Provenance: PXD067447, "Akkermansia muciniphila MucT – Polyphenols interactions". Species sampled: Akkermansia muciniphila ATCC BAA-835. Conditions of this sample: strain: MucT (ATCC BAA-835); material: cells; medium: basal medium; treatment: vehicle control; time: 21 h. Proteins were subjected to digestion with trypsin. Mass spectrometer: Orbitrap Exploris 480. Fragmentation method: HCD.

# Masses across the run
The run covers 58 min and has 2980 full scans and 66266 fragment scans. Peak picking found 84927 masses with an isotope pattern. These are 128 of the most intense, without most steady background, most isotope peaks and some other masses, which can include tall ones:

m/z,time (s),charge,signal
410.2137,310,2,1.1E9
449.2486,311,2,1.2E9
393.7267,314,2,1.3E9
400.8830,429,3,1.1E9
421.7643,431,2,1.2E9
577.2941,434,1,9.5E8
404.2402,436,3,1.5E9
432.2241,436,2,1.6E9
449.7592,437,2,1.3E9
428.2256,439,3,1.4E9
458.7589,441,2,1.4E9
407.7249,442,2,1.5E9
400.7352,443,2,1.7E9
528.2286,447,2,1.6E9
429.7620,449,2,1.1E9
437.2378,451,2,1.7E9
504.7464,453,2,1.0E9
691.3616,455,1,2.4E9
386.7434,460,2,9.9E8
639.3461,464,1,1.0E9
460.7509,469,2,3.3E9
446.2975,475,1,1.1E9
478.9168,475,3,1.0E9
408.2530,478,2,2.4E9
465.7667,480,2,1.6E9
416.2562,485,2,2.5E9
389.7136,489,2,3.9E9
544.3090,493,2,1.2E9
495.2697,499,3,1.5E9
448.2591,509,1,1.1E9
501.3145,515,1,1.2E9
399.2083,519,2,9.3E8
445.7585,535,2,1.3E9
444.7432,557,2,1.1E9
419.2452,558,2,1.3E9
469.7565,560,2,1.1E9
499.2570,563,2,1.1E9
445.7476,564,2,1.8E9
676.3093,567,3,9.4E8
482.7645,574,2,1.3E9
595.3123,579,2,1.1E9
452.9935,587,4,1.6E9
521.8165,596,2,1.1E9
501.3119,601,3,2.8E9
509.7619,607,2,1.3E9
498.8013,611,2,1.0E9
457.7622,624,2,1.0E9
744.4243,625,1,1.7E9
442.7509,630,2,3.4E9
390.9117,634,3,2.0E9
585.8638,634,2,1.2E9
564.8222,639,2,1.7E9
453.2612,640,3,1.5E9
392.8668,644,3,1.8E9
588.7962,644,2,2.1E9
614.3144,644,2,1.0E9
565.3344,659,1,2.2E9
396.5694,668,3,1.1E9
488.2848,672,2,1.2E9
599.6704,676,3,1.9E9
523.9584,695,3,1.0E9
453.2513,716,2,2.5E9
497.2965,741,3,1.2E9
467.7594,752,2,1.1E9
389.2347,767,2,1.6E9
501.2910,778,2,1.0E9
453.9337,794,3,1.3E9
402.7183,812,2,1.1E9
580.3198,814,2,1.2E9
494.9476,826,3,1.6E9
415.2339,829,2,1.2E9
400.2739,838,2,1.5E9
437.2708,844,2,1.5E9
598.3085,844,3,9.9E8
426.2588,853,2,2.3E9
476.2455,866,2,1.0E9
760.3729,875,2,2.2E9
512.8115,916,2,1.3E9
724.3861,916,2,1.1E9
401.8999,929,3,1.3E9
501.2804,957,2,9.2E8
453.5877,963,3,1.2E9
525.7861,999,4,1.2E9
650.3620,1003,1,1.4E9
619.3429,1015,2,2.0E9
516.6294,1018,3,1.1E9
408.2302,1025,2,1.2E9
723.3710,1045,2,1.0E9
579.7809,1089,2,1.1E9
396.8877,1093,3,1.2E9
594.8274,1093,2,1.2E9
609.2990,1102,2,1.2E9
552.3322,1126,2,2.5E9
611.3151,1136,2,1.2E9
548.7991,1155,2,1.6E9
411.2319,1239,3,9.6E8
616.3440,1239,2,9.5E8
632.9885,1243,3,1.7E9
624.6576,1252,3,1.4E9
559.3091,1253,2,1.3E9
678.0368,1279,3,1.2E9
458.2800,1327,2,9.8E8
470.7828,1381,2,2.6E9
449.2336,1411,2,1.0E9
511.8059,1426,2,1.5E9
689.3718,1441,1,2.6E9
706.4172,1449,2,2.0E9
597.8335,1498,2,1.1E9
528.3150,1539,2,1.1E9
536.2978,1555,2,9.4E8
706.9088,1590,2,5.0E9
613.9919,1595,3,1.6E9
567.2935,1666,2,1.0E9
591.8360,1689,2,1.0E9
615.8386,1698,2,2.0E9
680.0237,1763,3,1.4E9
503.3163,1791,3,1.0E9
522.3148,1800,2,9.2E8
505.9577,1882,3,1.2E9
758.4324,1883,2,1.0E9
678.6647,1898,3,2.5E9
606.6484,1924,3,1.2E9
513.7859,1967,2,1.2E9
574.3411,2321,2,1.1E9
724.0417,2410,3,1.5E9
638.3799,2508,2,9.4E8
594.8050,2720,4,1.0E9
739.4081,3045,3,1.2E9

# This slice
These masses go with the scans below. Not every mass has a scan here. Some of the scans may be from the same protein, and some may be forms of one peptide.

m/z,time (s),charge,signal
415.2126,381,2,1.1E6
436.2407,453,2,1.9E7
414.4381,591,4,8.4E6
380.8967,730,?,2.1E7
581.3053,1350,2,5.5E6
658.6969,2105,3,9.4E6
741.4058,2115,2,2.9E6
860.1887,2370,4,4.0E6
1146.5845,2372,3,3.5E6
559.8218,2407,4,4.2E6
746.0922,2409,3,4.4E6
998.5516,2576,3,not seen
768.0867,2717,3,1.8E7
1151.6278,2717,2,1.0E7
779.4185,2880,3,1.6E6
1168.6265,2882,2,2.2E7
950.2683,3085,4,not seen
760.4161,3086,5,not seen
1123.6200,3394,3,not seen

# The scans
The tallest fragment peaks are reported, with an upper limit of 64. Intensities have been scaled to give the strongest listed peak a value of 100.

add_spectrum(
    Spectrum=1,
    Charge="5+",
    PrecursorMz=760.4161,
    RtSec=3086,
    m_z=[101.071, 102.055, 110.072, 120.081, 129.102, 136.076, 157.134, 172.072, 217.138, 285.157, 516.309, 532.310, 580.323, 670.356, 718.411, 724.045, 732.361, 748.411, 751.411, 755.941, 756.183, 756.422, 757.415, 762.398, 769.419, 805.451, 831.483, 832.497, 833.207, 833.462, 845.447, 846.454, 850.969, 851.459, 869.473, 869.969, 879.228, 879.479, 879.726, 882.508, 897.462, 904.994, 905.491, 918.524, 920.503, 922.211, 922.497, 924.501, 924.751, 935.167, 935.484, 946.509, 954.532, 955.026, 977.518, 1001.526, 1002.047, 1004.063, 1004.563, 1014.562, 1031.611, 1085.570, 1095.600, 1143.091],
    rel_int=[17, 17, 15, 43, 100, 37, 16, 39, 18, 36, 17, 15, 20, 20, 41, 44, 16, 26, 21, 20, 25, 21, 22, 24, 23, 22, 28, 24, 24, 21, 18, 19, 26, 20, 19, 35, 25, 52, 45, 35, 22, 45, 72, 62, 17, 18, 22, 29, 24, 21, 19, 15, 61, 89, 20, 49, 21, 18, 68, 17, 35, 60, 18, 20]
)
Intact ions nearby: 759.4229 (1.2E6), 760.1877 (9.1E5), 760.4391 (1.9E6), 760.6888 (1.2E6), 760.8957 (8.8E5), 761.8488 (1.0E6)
Annotation: y8 732.36, y9 +I 845.45, y20^2 1001.53, y22^2 +PA 1085.57, y22^3 724.05, y28^3 977.52, b2 +NG 172.07, b3 +L 285.16, y1-18 129.10, y18-18^2 920.50, b9-17 851.46, imm(Q) 101.07, imm(E) 102.06, imm(Y) 136.08, y9+i 846.45
Sequence: NGLNATLLAKLEYLNPAGSVKDRIAQAMIDAAEAAGK [weak]; or NGLNATILAKLEYLNPAGSVKDRIAQAMIDAAEAAGK [very weak]

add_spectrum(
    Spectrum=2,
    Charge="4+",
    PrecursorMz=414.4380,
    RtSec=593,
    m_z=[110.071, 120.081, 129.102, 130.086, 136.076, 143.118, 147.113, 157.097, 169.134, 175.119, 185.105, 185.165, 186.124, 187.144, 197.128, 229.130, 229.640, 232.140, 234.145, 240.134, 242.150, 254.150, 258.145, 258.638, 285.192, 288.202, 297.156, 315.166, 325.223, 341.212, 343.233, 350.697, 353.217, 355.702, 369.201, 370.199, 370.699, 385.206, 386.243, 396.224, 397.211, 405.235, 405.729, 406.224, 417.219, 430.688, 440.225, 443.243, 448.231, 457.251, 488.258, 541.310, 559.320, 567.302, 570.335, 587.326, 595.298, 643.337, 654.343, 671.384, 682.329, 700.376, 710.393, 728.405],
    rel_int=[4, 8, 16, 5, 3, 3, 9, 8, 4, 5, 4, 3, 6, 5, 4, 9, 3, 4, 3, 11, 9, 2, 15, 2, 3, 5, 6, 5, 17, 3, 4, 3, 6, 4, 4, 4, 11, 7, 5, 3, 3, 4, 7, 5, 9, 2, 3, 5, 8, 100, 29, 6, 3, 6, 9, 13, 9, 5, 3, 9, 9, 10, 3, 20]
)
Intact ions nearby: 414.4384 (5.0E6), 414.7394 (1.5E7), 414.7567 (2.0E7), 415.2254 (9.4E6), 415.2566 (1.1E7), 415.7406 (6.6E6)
Annotation: y1 +R 175.12, y2 +G 232.14, y3 +H 369.20, y3^2 185.11, y4^2 +F 258.64, y7^2 +DND 430.69, b2^2 +KK 129.10, imm(H) 110.07, imm(F) 120.08, imm(Y) 136.08
Sequence: KKYMDEDNDFHGR [strong]
Looks chimeric with: VGTIPANR/2 at m/z 414.24, with b2 157.10, b3 258.15, y4 457.25, y5 570.34, y6 671.38, y7 728.41

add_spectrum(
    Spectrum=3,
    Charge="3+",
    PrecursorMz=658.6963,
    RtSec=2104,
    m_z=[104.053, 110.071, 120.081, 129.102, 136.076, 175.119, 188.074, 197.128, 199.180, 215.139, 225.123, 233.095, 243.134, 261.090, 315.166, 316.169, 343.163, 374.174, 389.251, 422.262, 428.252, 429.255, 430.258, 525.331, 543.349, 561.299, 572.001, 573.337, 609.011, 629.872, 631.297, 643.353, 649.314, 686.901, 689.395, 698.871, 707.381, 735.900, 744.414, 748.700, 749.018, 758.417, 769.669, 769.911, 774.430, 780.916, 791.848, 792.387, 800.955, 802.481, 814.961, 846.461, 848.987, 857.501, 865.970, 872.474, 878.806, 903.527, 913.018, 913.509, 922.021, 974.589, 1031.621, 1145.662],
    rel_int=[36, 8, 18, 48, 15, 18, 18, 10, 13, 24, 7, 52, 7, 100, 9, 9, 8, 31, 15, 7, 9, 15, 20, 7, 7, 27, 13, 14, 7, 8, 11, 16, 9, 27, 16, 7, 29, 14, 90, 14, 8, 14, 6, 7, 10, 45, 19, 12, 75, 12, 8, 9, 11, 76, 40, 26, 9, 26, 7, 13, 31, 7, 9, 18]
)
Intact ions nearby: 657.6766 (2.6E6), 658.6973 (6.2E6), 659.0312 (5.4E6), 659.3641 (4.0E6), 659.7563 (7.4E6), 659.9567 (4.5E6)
Annotation: y1 +R 175.12, y3 +LT 389.25, y5 +GD 561.30, y6 +K 689.40, y7 +L 802.48, y8 +T 903.53, y9 +K 1031.62, y10 +N 1145.66, y10^2 573.34, y11^2 +I 629.87, y12^2 +N 686.90, y13^2 +D 744.41, y14^2 +I 800.96, y15^2 +L 857.50, y15^3 572.00, y16^2 +E 922.02, b2 +ME 261.09, b3 +L 374.17, b13^2 735.90, y15-17^2 848.99, y16-18^2 913.02, y16-17^2 913.51, b12-17^2 698.87, a2 233.10, int. TL-18 197.13, int. TL 215.14, int. EL-18 225.12, int. EL 243.13, int. IDN 343.16, imm(M) 104.05
Sequence: MELIDNINKTLKGDLTR [very strong]

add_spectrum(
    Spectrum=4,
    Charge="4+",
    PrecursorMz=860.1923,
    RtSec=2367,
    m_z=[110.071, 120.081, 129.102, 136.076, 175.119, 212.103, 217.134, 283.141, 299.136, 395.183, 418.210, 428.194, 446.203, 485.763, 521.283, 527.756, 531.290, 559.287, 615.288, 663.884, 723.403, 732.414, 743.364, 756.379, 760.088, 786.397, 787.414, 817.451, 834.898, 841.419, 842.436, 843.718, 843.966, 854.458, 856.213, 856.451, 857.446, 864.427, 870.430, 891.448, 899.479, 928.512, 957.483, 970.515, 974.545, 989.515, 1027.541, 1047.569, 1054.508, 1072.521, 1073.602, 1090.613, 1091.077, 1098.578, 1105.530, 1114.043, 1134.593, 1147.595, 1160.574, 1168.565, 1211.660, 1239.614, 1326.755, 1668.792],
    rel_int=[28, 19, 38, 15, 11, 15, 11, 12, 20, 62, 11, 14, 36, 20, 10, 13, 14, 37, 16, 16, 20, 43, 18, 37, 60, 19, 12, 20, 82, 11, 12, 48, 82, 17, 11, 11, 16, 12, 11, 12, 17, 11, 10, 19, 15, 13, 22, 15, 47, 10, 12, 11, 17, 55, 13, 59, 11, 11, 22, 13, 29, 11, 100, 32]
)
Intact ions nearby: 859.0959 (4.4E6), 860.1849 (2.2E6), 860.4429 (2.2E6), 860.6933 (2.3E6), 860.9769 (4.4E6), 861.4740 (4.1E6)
Annotation: y1 +R 175.12, y6 756.38, y7 +N 870.43, y9 +PS 1054.51, y9^2 527.76, y10 +N 1168.57, y15 1668.79, y15^2 834.90, y16^2 +I 891.45, y20^2 1114.04, b8 786.40, b9 +L 899.48, b10 +A 970.52, b10^2 485.76, b11^2 +A 521.28, b12 +G 1098.58, b13 +L 1211.66, y20-17^2 1105.53, b22-18^2 1091.08, int. PGQ 283.14, int. PNS 299.14, int. PNSF 446.20, int. PNSFI 559.29, int. PGQFAN 615.29, imm(H) 110.07, imm(F) 120.08
Sequence: GAISKAEELAAGLPNSFIPGQFANPSNPEAHFR [strong]

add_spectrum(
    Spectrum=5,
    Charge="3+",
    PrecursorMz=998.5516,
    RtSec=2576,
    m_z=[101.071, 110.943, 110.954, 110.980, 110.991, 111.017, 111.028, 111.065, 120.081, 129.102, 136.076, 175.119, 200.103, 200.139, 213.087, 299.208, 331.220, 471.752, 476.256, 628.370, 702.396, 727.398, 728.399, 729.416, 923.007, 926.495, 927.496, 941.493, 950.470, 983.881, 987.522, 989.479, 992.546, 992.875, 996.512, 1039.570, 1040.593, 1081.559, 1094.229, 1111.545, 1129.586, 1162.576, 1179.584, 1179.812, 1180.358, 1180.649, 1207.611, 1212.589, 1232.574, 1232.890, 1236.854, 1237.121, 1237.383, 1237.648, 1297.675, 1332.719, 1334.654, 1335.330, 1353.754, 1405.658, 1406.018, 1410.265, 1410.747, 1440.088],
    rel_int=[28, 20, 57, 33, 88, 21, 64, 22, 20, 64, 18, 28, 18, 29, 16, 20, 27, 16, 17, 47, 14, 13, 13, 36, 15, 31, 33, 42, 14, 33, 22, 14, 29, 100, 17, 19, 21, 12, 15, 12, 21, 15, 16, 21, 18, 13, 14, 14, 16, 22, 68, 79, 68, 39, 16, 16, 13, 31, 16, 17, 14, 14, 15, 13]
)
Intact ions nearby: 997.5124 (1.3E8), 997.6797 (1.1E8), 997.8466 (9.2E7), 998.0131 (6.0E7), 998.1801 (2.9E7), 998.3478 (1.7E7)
Annotation: y1 +R 175.12, y2 +R 331.22, y7^2 476.26, y11^2 702.40, y16^2 923.01, y17^2 +E 987.52, y23^2 1353.75, b24^2 1410.27, precursor-18^3 992.55, precursor-17^3 992.88, imm(Y) 136.08
Sequence: MRIYKNITELIGGTPLLELTNYERR [strong]

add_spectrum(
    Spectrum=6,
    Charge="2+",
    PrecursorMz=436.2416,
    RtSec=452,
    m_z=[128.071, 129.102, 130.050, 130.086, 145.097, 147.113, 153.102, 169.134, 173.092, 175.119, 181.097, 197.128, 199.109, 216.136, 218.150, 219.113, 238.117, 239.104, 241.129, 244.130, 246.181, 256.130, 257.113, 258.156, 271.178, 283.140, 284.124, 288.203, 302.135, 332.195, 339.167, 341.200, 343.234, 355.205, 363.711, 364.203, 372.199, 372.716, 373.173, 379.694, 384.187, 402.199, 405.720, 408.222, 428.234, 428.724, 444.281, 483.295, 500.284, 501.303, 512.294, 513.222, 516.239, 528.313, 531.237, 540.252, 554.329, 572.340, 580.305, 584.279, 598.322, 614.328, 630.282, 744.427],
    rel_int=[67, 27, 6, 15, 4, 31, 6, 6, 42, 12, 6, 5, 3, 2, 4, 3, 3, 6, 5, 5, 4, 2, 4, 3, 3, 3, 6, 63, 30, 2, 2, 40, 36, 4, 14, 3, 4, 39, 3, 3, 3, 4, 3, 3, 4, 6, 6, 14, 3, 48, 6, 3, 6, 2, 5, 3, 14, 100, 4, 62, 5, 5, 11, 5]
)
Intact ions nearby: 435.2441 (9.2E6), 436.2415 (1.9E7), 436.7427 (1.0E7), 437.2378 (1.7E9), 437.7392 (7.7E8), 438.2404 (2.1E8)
Annotation: y1 +R 175.12, y2 +I 288.20, y4 +PD 500.28, y5 +N 614.33, b2 +TR 258.16, b3 +N 372.20, b5 +PD 584.28, y2-17 271.18, b2-17 241.13
Sequence: TRNPDIR [strong]

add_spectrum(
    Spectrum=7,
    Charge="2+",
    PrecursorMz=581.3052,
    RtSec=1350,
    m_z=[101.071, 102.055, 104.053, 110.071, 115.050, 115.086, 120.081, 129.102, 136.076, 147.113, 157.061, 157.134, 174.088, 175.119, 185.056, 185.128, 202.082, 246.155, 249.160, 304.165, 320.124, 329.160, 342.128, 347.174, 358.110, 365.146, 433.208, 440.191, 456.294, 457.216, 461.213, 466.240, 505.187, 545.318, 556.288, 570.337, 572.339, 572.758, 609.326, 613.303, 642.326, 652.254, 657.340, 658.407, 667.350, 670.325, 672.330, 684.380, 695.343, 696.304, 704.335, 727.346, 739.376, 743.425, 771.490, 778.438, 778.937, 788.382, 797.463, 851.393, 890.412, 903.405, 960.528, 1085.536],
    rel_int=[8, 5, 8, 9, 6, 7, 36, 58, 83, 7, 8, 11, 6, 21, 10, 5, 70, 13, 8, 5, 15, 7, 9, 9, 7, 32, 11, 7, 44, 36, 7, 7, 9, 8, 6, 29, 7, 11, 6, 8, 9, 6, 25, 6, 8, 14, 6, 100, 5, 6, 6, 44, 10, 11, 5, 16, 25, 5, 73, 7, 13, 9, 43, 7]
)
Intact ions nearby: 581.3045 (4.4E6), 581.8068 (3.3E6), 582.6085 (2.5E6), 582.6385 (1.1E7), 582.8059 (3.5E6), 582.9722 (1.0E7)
Annotation: y1 +R 175.12, y2 +A 246.16, y4 +PI 456.29, y5 +N 570.34, y6 +N 684.38, y7 +L 797.46, y8 +Y 960.53, b2 +SN 202.08, b3 +Y 365.15, y6-17 667.35, b2-17 185.06, a2 174.09, int. IA-28 157.13, int. IA 185.13, imm(Y) 136.08
Sequence: SNYLNNPIAR [very strong]

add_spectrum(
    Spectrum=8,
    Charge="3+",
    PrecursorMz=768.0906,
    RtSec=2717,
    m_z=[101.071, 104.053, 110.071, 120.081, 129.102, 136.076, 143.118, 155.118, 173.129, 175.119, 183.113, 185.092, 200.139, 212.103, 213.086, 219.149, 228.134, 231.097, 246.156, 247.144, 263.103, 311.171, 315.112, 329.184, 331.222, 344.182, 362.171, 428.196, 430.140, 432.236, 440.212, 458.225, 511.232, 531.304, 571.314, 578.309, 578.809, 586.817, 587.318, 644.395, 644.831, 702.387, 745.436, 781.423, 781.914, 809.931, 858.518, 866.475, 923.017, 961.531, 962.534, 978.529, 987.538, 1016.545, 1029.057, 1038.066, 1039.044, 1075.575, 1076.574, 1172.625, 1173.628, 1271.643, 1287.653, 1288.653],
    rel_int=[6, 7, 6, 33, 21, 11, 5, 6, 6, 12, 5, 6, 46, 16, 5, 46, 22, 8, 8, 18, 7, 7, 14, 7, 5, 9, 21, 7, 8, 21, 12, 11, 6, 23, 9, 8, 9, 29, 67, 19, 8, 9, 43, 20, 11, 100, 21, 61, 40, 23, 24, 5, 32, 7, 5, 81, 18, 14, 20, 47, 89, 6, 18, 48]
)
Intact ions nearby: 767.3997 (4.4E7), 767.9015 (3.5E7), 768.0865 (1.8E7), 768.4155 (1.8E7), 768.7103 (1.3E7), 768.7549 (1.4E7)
Compared with scan 5, the neutral mass is about 691.38 Da lighter. Recurring here: that scan's y1, y2, y11^2, y16^2 and y17^2.
Annotation: y1 +R 175.12, y2 +R 331.22, y11^2 702.39, y13^2 +GT 781.42, y14^2 +G 809.93, y15^2 +I 866.48, y16^2 +L 923.02, y17^2 +E 987.54, y18^2 +T 1038.07, b2 +NI 228.13, b3 +T 329.18, b4 +E 458.23, b5 +L 571.31, y18-18^2 1029.06, b3-18 311.17, b4-18 440.21, b10-18 978.53, a2 200.14, int. ITE 344.18, imm(Y) 136.08
Sequence: NITELIGGTPLLELTNYERR [strong]
Looks chimeric with: VFDPNCLTIVWAR/2 at m/z 767.40, with y2 246.16, b2 247.14, b3 362.17, y3 432.24, y4 531.30, y6 745.44, y7 858.52, y8 961.53, y9 1075.58, y10 1172.63, y11 1287.65

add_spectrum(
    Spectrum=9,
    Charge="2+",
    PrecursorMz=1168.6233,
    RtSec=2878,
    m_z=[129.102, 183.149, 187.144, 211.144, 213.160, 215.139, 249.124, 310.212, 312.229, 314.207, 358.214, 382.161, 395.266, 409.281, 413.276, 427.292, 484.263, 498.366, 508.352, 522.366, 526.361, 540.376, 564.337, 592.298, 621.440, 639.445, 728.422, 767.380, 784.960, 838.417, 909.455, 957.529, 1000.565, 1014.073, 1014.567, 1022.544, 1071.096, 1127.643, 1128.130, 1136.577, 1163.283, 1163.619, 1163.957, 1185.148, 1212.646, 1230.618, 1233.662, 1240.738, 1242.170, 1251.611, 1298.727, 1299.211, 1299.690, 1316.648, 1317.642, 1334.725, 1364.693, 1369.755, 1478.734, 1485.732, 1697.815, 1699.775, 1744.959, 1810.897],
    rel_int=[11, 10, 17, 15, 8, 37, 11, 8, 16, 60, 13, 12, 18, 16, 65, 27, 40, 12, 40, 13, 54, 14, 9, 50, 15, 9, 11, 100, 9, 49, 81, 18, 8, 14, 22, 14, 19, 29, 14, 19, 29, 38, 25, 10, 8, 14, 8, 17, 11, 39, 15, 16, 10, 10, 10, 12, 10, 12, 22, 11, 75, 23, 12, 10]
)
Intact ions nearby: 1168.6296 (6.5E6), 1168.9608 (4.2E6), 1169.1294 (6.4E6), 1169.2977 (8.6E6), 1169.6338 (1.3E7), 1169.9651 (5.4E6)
Annotation: y3 +FTD 382.16, y5 +PL 592.30, y13 1485.73, y15 +PD 1697.82, y16 +L 1810.90, b2 +TI 215.14, b3 +V 314.21, b4 +V 413.28, b5 +L 526.36, b6 +L 639.45, b16 1744.96, b4-18 395.27, b5-18 508.35, b6-18 621.44, a2 187.14, a5 498.37, int. IVV 312.23, int. PLF 358.21
Sequence: TIVVLLPDTGDRYLSTPLFTD [strong]

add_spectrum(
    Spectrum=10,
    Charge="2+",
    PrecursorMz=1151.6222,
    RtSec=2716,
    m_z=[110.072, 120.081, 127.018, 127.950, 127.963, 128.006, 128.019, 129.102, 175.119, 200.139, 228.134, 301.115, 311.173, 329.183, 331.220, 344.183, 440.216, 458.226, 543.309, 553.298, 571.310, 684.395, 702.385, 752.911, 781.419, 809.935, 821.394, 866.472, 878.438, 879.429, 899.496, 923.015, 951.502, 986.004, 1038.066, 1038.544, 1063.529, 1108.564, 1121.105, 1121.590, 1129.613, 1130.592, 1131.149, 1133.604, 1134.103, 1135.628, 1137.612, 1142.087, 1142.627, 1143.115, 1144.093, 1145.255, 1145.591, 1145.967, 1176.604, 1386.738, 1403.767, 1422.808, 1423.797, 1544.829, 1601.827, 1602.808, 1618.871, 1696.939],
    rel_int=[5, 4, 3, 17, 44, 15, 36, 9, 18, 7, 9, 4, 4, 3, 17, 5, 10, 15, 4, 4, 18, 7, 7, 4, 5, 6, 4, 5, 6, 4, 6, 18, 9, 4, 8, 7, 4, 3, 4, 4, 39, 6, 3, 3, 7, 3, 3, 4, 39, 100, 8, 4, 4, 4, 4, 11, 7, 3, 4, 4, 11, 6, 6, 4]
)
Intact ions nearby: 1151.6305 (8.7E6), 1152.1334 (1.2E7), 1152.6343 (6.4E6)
The same neutral mass as scan 8, in a different charge state and at about the same time. Recurring here: that scan's y1, y2, y11^2, y13^2, y14^2, y15^2, y16^2 and y18^2.
Annotation: y1 +R 175.12, y2 +R 331.22, y7 951.50, y11 1403.77, y11^2 702.39, y12^2 +T 752.91, y13^2 +G 781.42, y14 +G 1618.87, y14^2 809.94, y15^2 +I 866.47, y16^2 +L 923.02, y18^2 +TE 1038.07, b2 +NI 228.13, b3 +T 329.18, b4 +E 458.23, b5 +L 571.31, b6 +I 684.40, y6-17 821.39, y8-17 1063.53, y9-17 1176.60, y11-17 1386.74, y14-17 1601.83, b3-18 311.17, b4-18 440.22, b5-18 553.30, a2 200.14, precursor-18^2 1142.63, precursor-17^2 1143.12, int. ITE 344.18
Sequence: NITELIGGTPLLELTNYERR [very strong]

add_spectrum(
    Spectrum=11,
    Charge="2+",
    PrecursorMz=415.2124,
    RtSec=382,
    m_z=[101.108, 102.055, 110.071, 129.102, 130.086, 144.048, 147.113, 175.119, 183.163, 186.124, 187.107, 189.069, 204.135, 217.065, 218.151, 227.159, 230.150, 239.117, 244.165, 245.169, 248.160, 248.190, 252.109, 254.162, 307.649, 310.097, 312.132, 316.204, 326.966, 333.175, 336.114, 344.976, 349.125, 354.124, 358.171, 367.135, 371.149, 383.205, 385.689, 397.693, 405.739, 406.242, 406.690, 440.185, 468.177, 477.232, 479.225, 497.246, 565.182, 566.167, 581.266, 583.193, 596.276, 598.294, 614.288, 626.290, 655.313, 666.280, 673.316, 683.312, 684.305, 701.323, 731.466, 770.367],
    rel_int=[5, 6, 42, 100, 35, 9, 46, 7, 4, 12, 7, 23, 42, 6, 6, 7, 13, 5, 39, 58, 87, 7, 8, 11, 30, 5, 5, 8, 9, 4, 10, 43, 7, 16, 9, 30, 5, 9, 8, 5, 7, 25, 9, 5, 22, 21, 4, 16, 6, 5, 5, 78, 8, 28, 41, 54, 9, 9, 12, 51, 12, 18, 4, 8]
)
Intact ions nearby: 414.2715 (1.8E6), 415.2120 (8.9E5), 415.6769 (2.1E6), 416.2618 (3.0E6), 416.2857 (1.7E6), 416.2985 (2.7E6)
Annotation: y1 +K 147.11, y2 +G 204.14, y3 +E 333.18, y6 +PEN 673.32, b2 +RP 254.16, b3 +E 383.21, b4 +N 497.25, b5 +E 626.29, b6 +G 683.31, y1-18 129.10, y1-17 130.09, y2-18 186.12, y2-17 187.11, b6-17 666.28, a5 598.29, a6 655.31, imm(K) 101.11, imm(E) 102.06
Sequence: RPENEGK [very strong]

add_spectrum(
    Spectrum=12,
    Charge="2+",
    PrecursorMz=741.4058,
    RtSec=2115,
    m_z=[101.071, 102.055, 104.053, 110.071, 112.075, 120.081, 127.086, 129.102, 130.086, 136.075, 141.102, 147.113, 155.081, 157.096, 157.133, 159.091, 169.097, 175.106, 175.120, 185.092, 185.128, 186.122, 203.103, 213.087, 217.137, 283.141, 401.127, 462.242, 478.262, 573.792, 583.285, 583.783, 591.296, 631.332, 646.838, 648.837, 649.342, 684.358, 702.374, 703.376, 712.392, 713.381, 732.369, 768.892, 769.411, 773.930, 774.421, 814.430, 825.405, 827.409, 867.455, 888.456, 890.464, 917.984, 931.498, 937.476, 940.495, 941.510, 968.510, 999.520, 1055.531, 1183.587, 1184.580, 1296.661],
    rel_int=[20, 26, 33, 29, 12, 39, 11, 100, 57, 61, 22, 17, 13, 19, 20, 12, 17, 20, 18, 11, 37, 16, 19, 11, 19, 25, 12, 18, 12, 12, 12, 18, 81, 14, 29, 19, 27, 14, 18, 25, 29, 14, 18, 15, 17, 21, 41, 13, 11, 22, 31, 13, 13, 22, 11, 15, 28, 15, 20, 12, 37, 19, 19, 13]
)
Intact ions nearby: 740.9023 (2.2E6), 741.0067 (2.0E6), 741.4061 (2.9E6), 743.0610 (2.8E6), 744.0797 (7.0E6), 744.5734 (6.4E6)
Annotation: y1 +R 175.12, y3 +TW 462.24, y5 +HI 712.39, y6 +D 827.41, y7 +L 940.50, y8 +D 1055.53, y9 +Q 1183.59, y10 +L 1296.66, y10^2 648.84, y11^2 +A 684.36, b2 +IA 185.13, b7 769.41, y9-18^2 583.29, y9-17^2 583.78, b8-18 888.46, a2 157.13, imm(Q) 101.07, imm(H) 110.07, imm(W) 159.09, y10^2+i 649.34
Sequence: IALQDLDHITWR via the M+1 peak [very strong]

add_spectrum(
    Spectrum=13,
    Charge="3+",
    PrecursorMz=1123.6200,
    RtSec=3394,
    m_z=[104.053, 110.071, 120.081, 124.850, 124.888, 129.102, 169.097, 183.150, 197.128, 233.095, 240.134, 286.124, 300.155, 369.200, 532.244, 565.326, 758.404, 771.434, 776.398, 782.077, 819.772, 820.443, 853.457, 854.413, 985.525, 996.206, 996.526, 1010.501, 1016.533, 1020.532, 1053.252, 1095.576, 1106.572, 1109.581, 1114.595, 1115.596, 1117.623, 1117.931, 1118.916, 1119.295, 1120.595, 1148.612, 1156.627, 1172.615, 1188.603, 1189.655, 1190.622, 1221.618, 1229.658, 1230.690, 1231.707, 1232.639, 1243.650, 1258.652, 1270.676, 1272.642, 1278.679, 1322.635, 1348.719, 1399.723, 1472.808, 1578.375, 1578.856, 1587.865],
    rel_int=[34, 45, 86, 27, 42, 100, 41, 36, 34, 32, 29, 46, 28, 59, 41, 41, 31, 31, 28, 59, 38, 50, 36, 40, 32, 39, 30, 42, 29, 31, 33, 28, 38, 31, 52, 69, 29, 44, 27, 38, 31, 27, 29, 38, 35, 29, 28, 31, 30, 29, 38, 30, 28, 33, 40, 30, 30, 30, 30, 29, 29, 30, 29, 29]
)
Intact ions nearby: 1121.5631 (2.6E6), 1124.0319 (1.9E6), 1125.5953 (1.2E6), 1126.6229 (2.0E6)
Annotation: none
Sequence: no peptide assigned

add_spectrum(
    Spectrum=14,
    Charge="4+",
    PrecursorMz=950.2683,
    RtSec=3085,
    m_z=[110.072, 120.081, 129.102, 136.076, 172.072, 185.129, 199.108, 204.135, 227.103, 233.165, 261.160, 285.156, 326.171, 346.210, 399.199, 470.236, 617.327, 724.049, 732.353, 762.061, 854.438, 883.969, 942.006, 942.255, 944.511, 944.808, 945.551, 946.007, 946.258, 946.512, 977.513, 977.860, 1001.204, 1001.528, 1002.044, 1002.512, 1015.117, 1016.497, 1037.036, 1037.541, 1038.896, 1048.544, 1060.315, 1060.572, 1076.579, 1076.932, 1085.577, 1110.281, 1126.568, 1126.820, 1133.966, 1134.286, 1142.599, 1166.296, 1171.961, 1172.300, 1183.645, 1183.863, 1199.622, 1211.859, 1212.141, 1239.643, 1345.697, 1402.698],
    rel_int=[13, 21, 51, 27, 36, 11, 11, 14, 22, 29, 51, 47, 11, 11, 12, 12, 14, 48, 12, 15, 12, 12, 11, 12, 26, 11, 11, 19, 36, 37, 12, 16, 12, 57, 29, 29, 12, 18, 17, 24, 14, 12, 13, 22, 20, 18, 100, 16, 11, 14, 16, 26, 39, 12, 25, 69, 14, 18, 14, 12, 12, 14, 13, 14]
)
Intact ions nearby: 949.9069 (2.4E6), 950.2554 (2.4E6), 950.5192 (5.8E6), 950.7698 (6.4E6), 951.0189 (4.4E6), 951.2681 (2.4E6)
Annotation: y2 +GK 204.14, y4 +AA 346.21, y7 +AAE 617.33, y8 +D 732.35, y20^2 1001.53, y21^2 +A 1037.04, y22^2 +P 1085.58, y22^3 724.05, y23^2 +N 1142.60, y23^3 762.06, y28^3 977.51, y29^3 +A 1001.20, y30^3 +L 1038.90, y31^3 +L 1076.58, y32^3 +T 1110.28, y33^3 +A 1133.97, y34^3 +N 1171.96, b2 +NG 172.07, b3 +L 285.16, b4 +N 399.20, b5 +A 470.24, y1-18 129.10, precursor-17^4 946.01, int. LA 185.13, imm(Y) 136.08, precursor-17^4+i 946.26, precursor-17^4+2i 946.51, y21^2+i 1037.54, y34^3+i 1172.30
Sequence: NGLNATLLAKLEYLNPAGSVKDRIAQAMIDAAEAAGK [moderate]; or NGLNATILAKLEYLNPAGSVKDRIAQAMIDAAEAAGK [very weak]

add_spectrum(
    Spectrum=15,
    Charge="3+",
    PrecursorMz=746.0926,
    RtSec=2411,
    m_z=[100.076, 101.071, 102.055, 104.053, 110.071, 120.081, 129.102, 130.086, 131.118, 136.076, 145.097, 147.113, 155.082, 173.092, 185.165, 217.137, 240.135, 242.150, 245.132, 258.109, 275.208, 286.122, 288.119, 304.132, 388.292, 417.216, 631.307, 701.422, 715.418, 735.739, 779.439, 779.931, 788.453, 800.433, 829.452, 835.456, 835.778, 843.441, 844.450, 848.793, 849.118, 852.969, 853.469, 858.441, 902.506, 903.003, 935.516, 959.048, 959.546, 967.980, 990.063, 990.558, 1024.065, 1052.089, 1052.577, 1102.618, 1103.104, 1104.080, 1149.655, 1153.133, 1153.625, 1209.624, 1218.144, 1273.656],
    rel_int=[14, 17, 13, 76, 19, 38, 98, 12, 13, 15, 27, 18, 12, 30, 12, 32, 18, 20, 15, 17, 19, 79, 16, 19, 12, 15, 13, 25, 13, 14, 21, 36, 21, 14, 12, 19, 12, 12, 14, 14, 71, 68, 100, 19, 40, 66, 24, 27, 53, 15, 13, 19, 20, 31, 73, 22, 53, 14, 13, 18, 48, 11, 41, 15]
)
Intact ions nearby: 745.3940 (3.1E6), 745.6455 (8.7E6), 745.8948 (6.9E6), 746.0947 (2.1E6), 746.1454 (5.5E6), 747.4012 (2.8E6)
Annotation: y1 +K 147.11, y6 701.42, y7 +S 788.45, y8 +F 935.52, y10 +TL 1149.66, y17^2 990.06, y1-18 129.10, y1-17 130.09, b2-18 240.14, b7-17 858.44, a1 102.06, imm(F) 120.08, y17^2+i 990.56
Sequence: EKLDFNKVLTLFSPISKEK [strong]

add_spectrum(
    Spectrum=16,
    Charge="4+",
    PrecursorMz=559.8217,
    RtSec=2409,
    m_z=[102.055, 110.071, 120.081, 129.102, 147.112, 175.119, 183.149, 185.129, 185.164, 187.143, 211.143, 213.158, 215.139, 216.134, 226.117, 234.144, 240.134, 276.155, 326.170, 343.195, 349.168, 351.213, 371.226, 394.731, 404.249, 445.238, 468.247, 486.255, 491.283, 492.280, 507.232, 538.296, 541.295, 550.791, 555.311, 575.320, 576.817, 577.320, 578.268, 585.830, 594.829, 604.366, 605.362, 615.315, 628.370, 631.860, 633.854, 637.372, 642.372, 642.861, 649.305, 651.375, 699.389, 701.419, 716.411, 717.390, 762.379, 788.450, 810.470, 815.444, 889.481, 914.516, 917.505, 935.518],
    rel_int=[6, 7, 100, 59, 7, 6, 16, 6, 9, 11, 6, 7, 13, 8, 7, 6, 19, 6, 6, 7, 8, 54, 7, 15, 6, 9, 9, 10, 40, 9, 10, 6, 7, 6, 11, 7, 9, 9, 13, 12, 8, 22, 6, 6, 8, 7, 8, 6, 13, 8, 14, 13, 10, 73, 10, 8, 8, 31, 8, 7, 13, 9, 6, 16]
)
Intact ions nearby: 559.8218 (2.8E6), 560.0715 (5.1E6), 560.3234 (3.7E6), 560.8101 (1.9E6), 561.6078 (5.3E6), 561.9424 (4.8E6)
Same neutral mass as scan 15, in a different charge state and at about the same time. Recurring here: that scan's y1, y6, y7 and y8.
Annotation: y1 +K 147.11, y2 +E 276.16, y3 +K 404.25, y4 +S 491.28, y5 +I 604.37, y6 +P 701.42, y6^2 351.21, y7 +S 788.45, y7^2 394.73, y8 +F 935.52, b3 +EKL 371.23, b4 +D 486.26, b10^2 594.83, b11^2 +L 651.38, y1-18 129.10, y8-18 917.51, b2-18 240.13, b4-18 468.25, b5-18 615.32, b10-18^2 585.83, b11-18^2 642.37, b11-17^2 642.86, a1 102.06, precursor-18^4 555.31, int. PI-28 183.15, int. VL-28 185.16, int. LT-28 187.14, int. PI 211.14, int. VL 213.16, int. LT 215.14, int. SK 216.13, imm(F) 120.08
Sequence: EKLDFNKVLTLFSPISKEK [very strong]

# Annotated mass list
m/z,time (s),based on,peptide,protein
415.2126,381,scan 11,RPENEGK,Cysteine synthase (B2UP53)
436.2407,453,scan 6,TRNPDIR,Cysteine synthase (B2UP53)
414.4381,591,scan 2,KKYMDEDNDFHGR,Helicase domain protein (B2ULF3)
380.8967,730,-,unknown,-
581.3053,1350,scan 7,SNYLNNPIAR,Helicase domain protein (B2ULF3)
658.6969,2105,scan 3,MELIDNINKTLKGDLTR,Helicase domain protein (B2ULF3)
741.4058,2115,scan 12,IALQDLDHITWR via the M+1 peak,Helicase domain protein (B2ULF3)
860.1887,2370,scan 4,GAISKAEELAAGLPNSFIPGQFANPSNPEAHFR,Cysteine synthase (B2UP53)
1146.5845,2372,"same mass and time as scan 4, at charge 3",GAISKAEELAAGLPNSFIPGQFANPSNPEAHFR,Cysteine synthase (B2UP53)
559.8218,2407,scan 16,EKLDFNKVLTLFSPISKEK,Helicase domain protein (B2ULF3)
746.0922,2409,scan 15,EKLDFNKVLTLFSPISKEK,Helicase domain protein (B2ULF3)
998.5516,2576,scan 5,MRIYKNITELIGGTPLLELTNYERR,Cysteine synthase (B2UP53)
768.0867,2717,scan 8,NITELIGGTPLLELTNYERR,Cysteine synthase (B2UP53)
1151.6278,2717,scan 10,NITELIGGTPLLELTNYERR,Cysteine synthase (B2UP53)
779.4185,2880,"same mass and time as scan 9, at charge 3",TIVVLLPDTGDRYLSTPLFTD,Cysteine synthase (B2UP53)
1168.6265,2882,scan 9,TIVVLLPDTGDRYLSTPLFTD,Cysteine synthase (B2UP53)
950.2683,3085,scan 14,NGLNATLLAKLEYLNPAGSVKDRIAQAMIDAAEAAGK (I or L uncertain),Cysteine synthase (B2UP53)
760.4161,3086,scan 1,NGLNATLLAKLEYLNPAGSVKDRIAQAMIDAAEAAGK (only a guess),"Cysteine synthase (B2UP53), if the peptide is right"
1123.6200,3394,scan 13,unknown,-

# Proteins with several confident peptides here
- Scans 2, 3, 7, 12, 15 and 16: 5 peptides of Helicase domain protein (Amuc_1519, B2ULF3). These scans cover residues 1-17, 308-317, 549-561, 645-656 and 754-772 of its 1078 residues.
- Scans 4, 5, 6, 8, 9, 10, 11 and 14: 7 peptides of Cysteine synthase (Amuc_2014, B2UP53). These scans cover residues 1-62, 126-158, 194-200 and 282-309 of its 309 residues. Scan 1 may belong here too.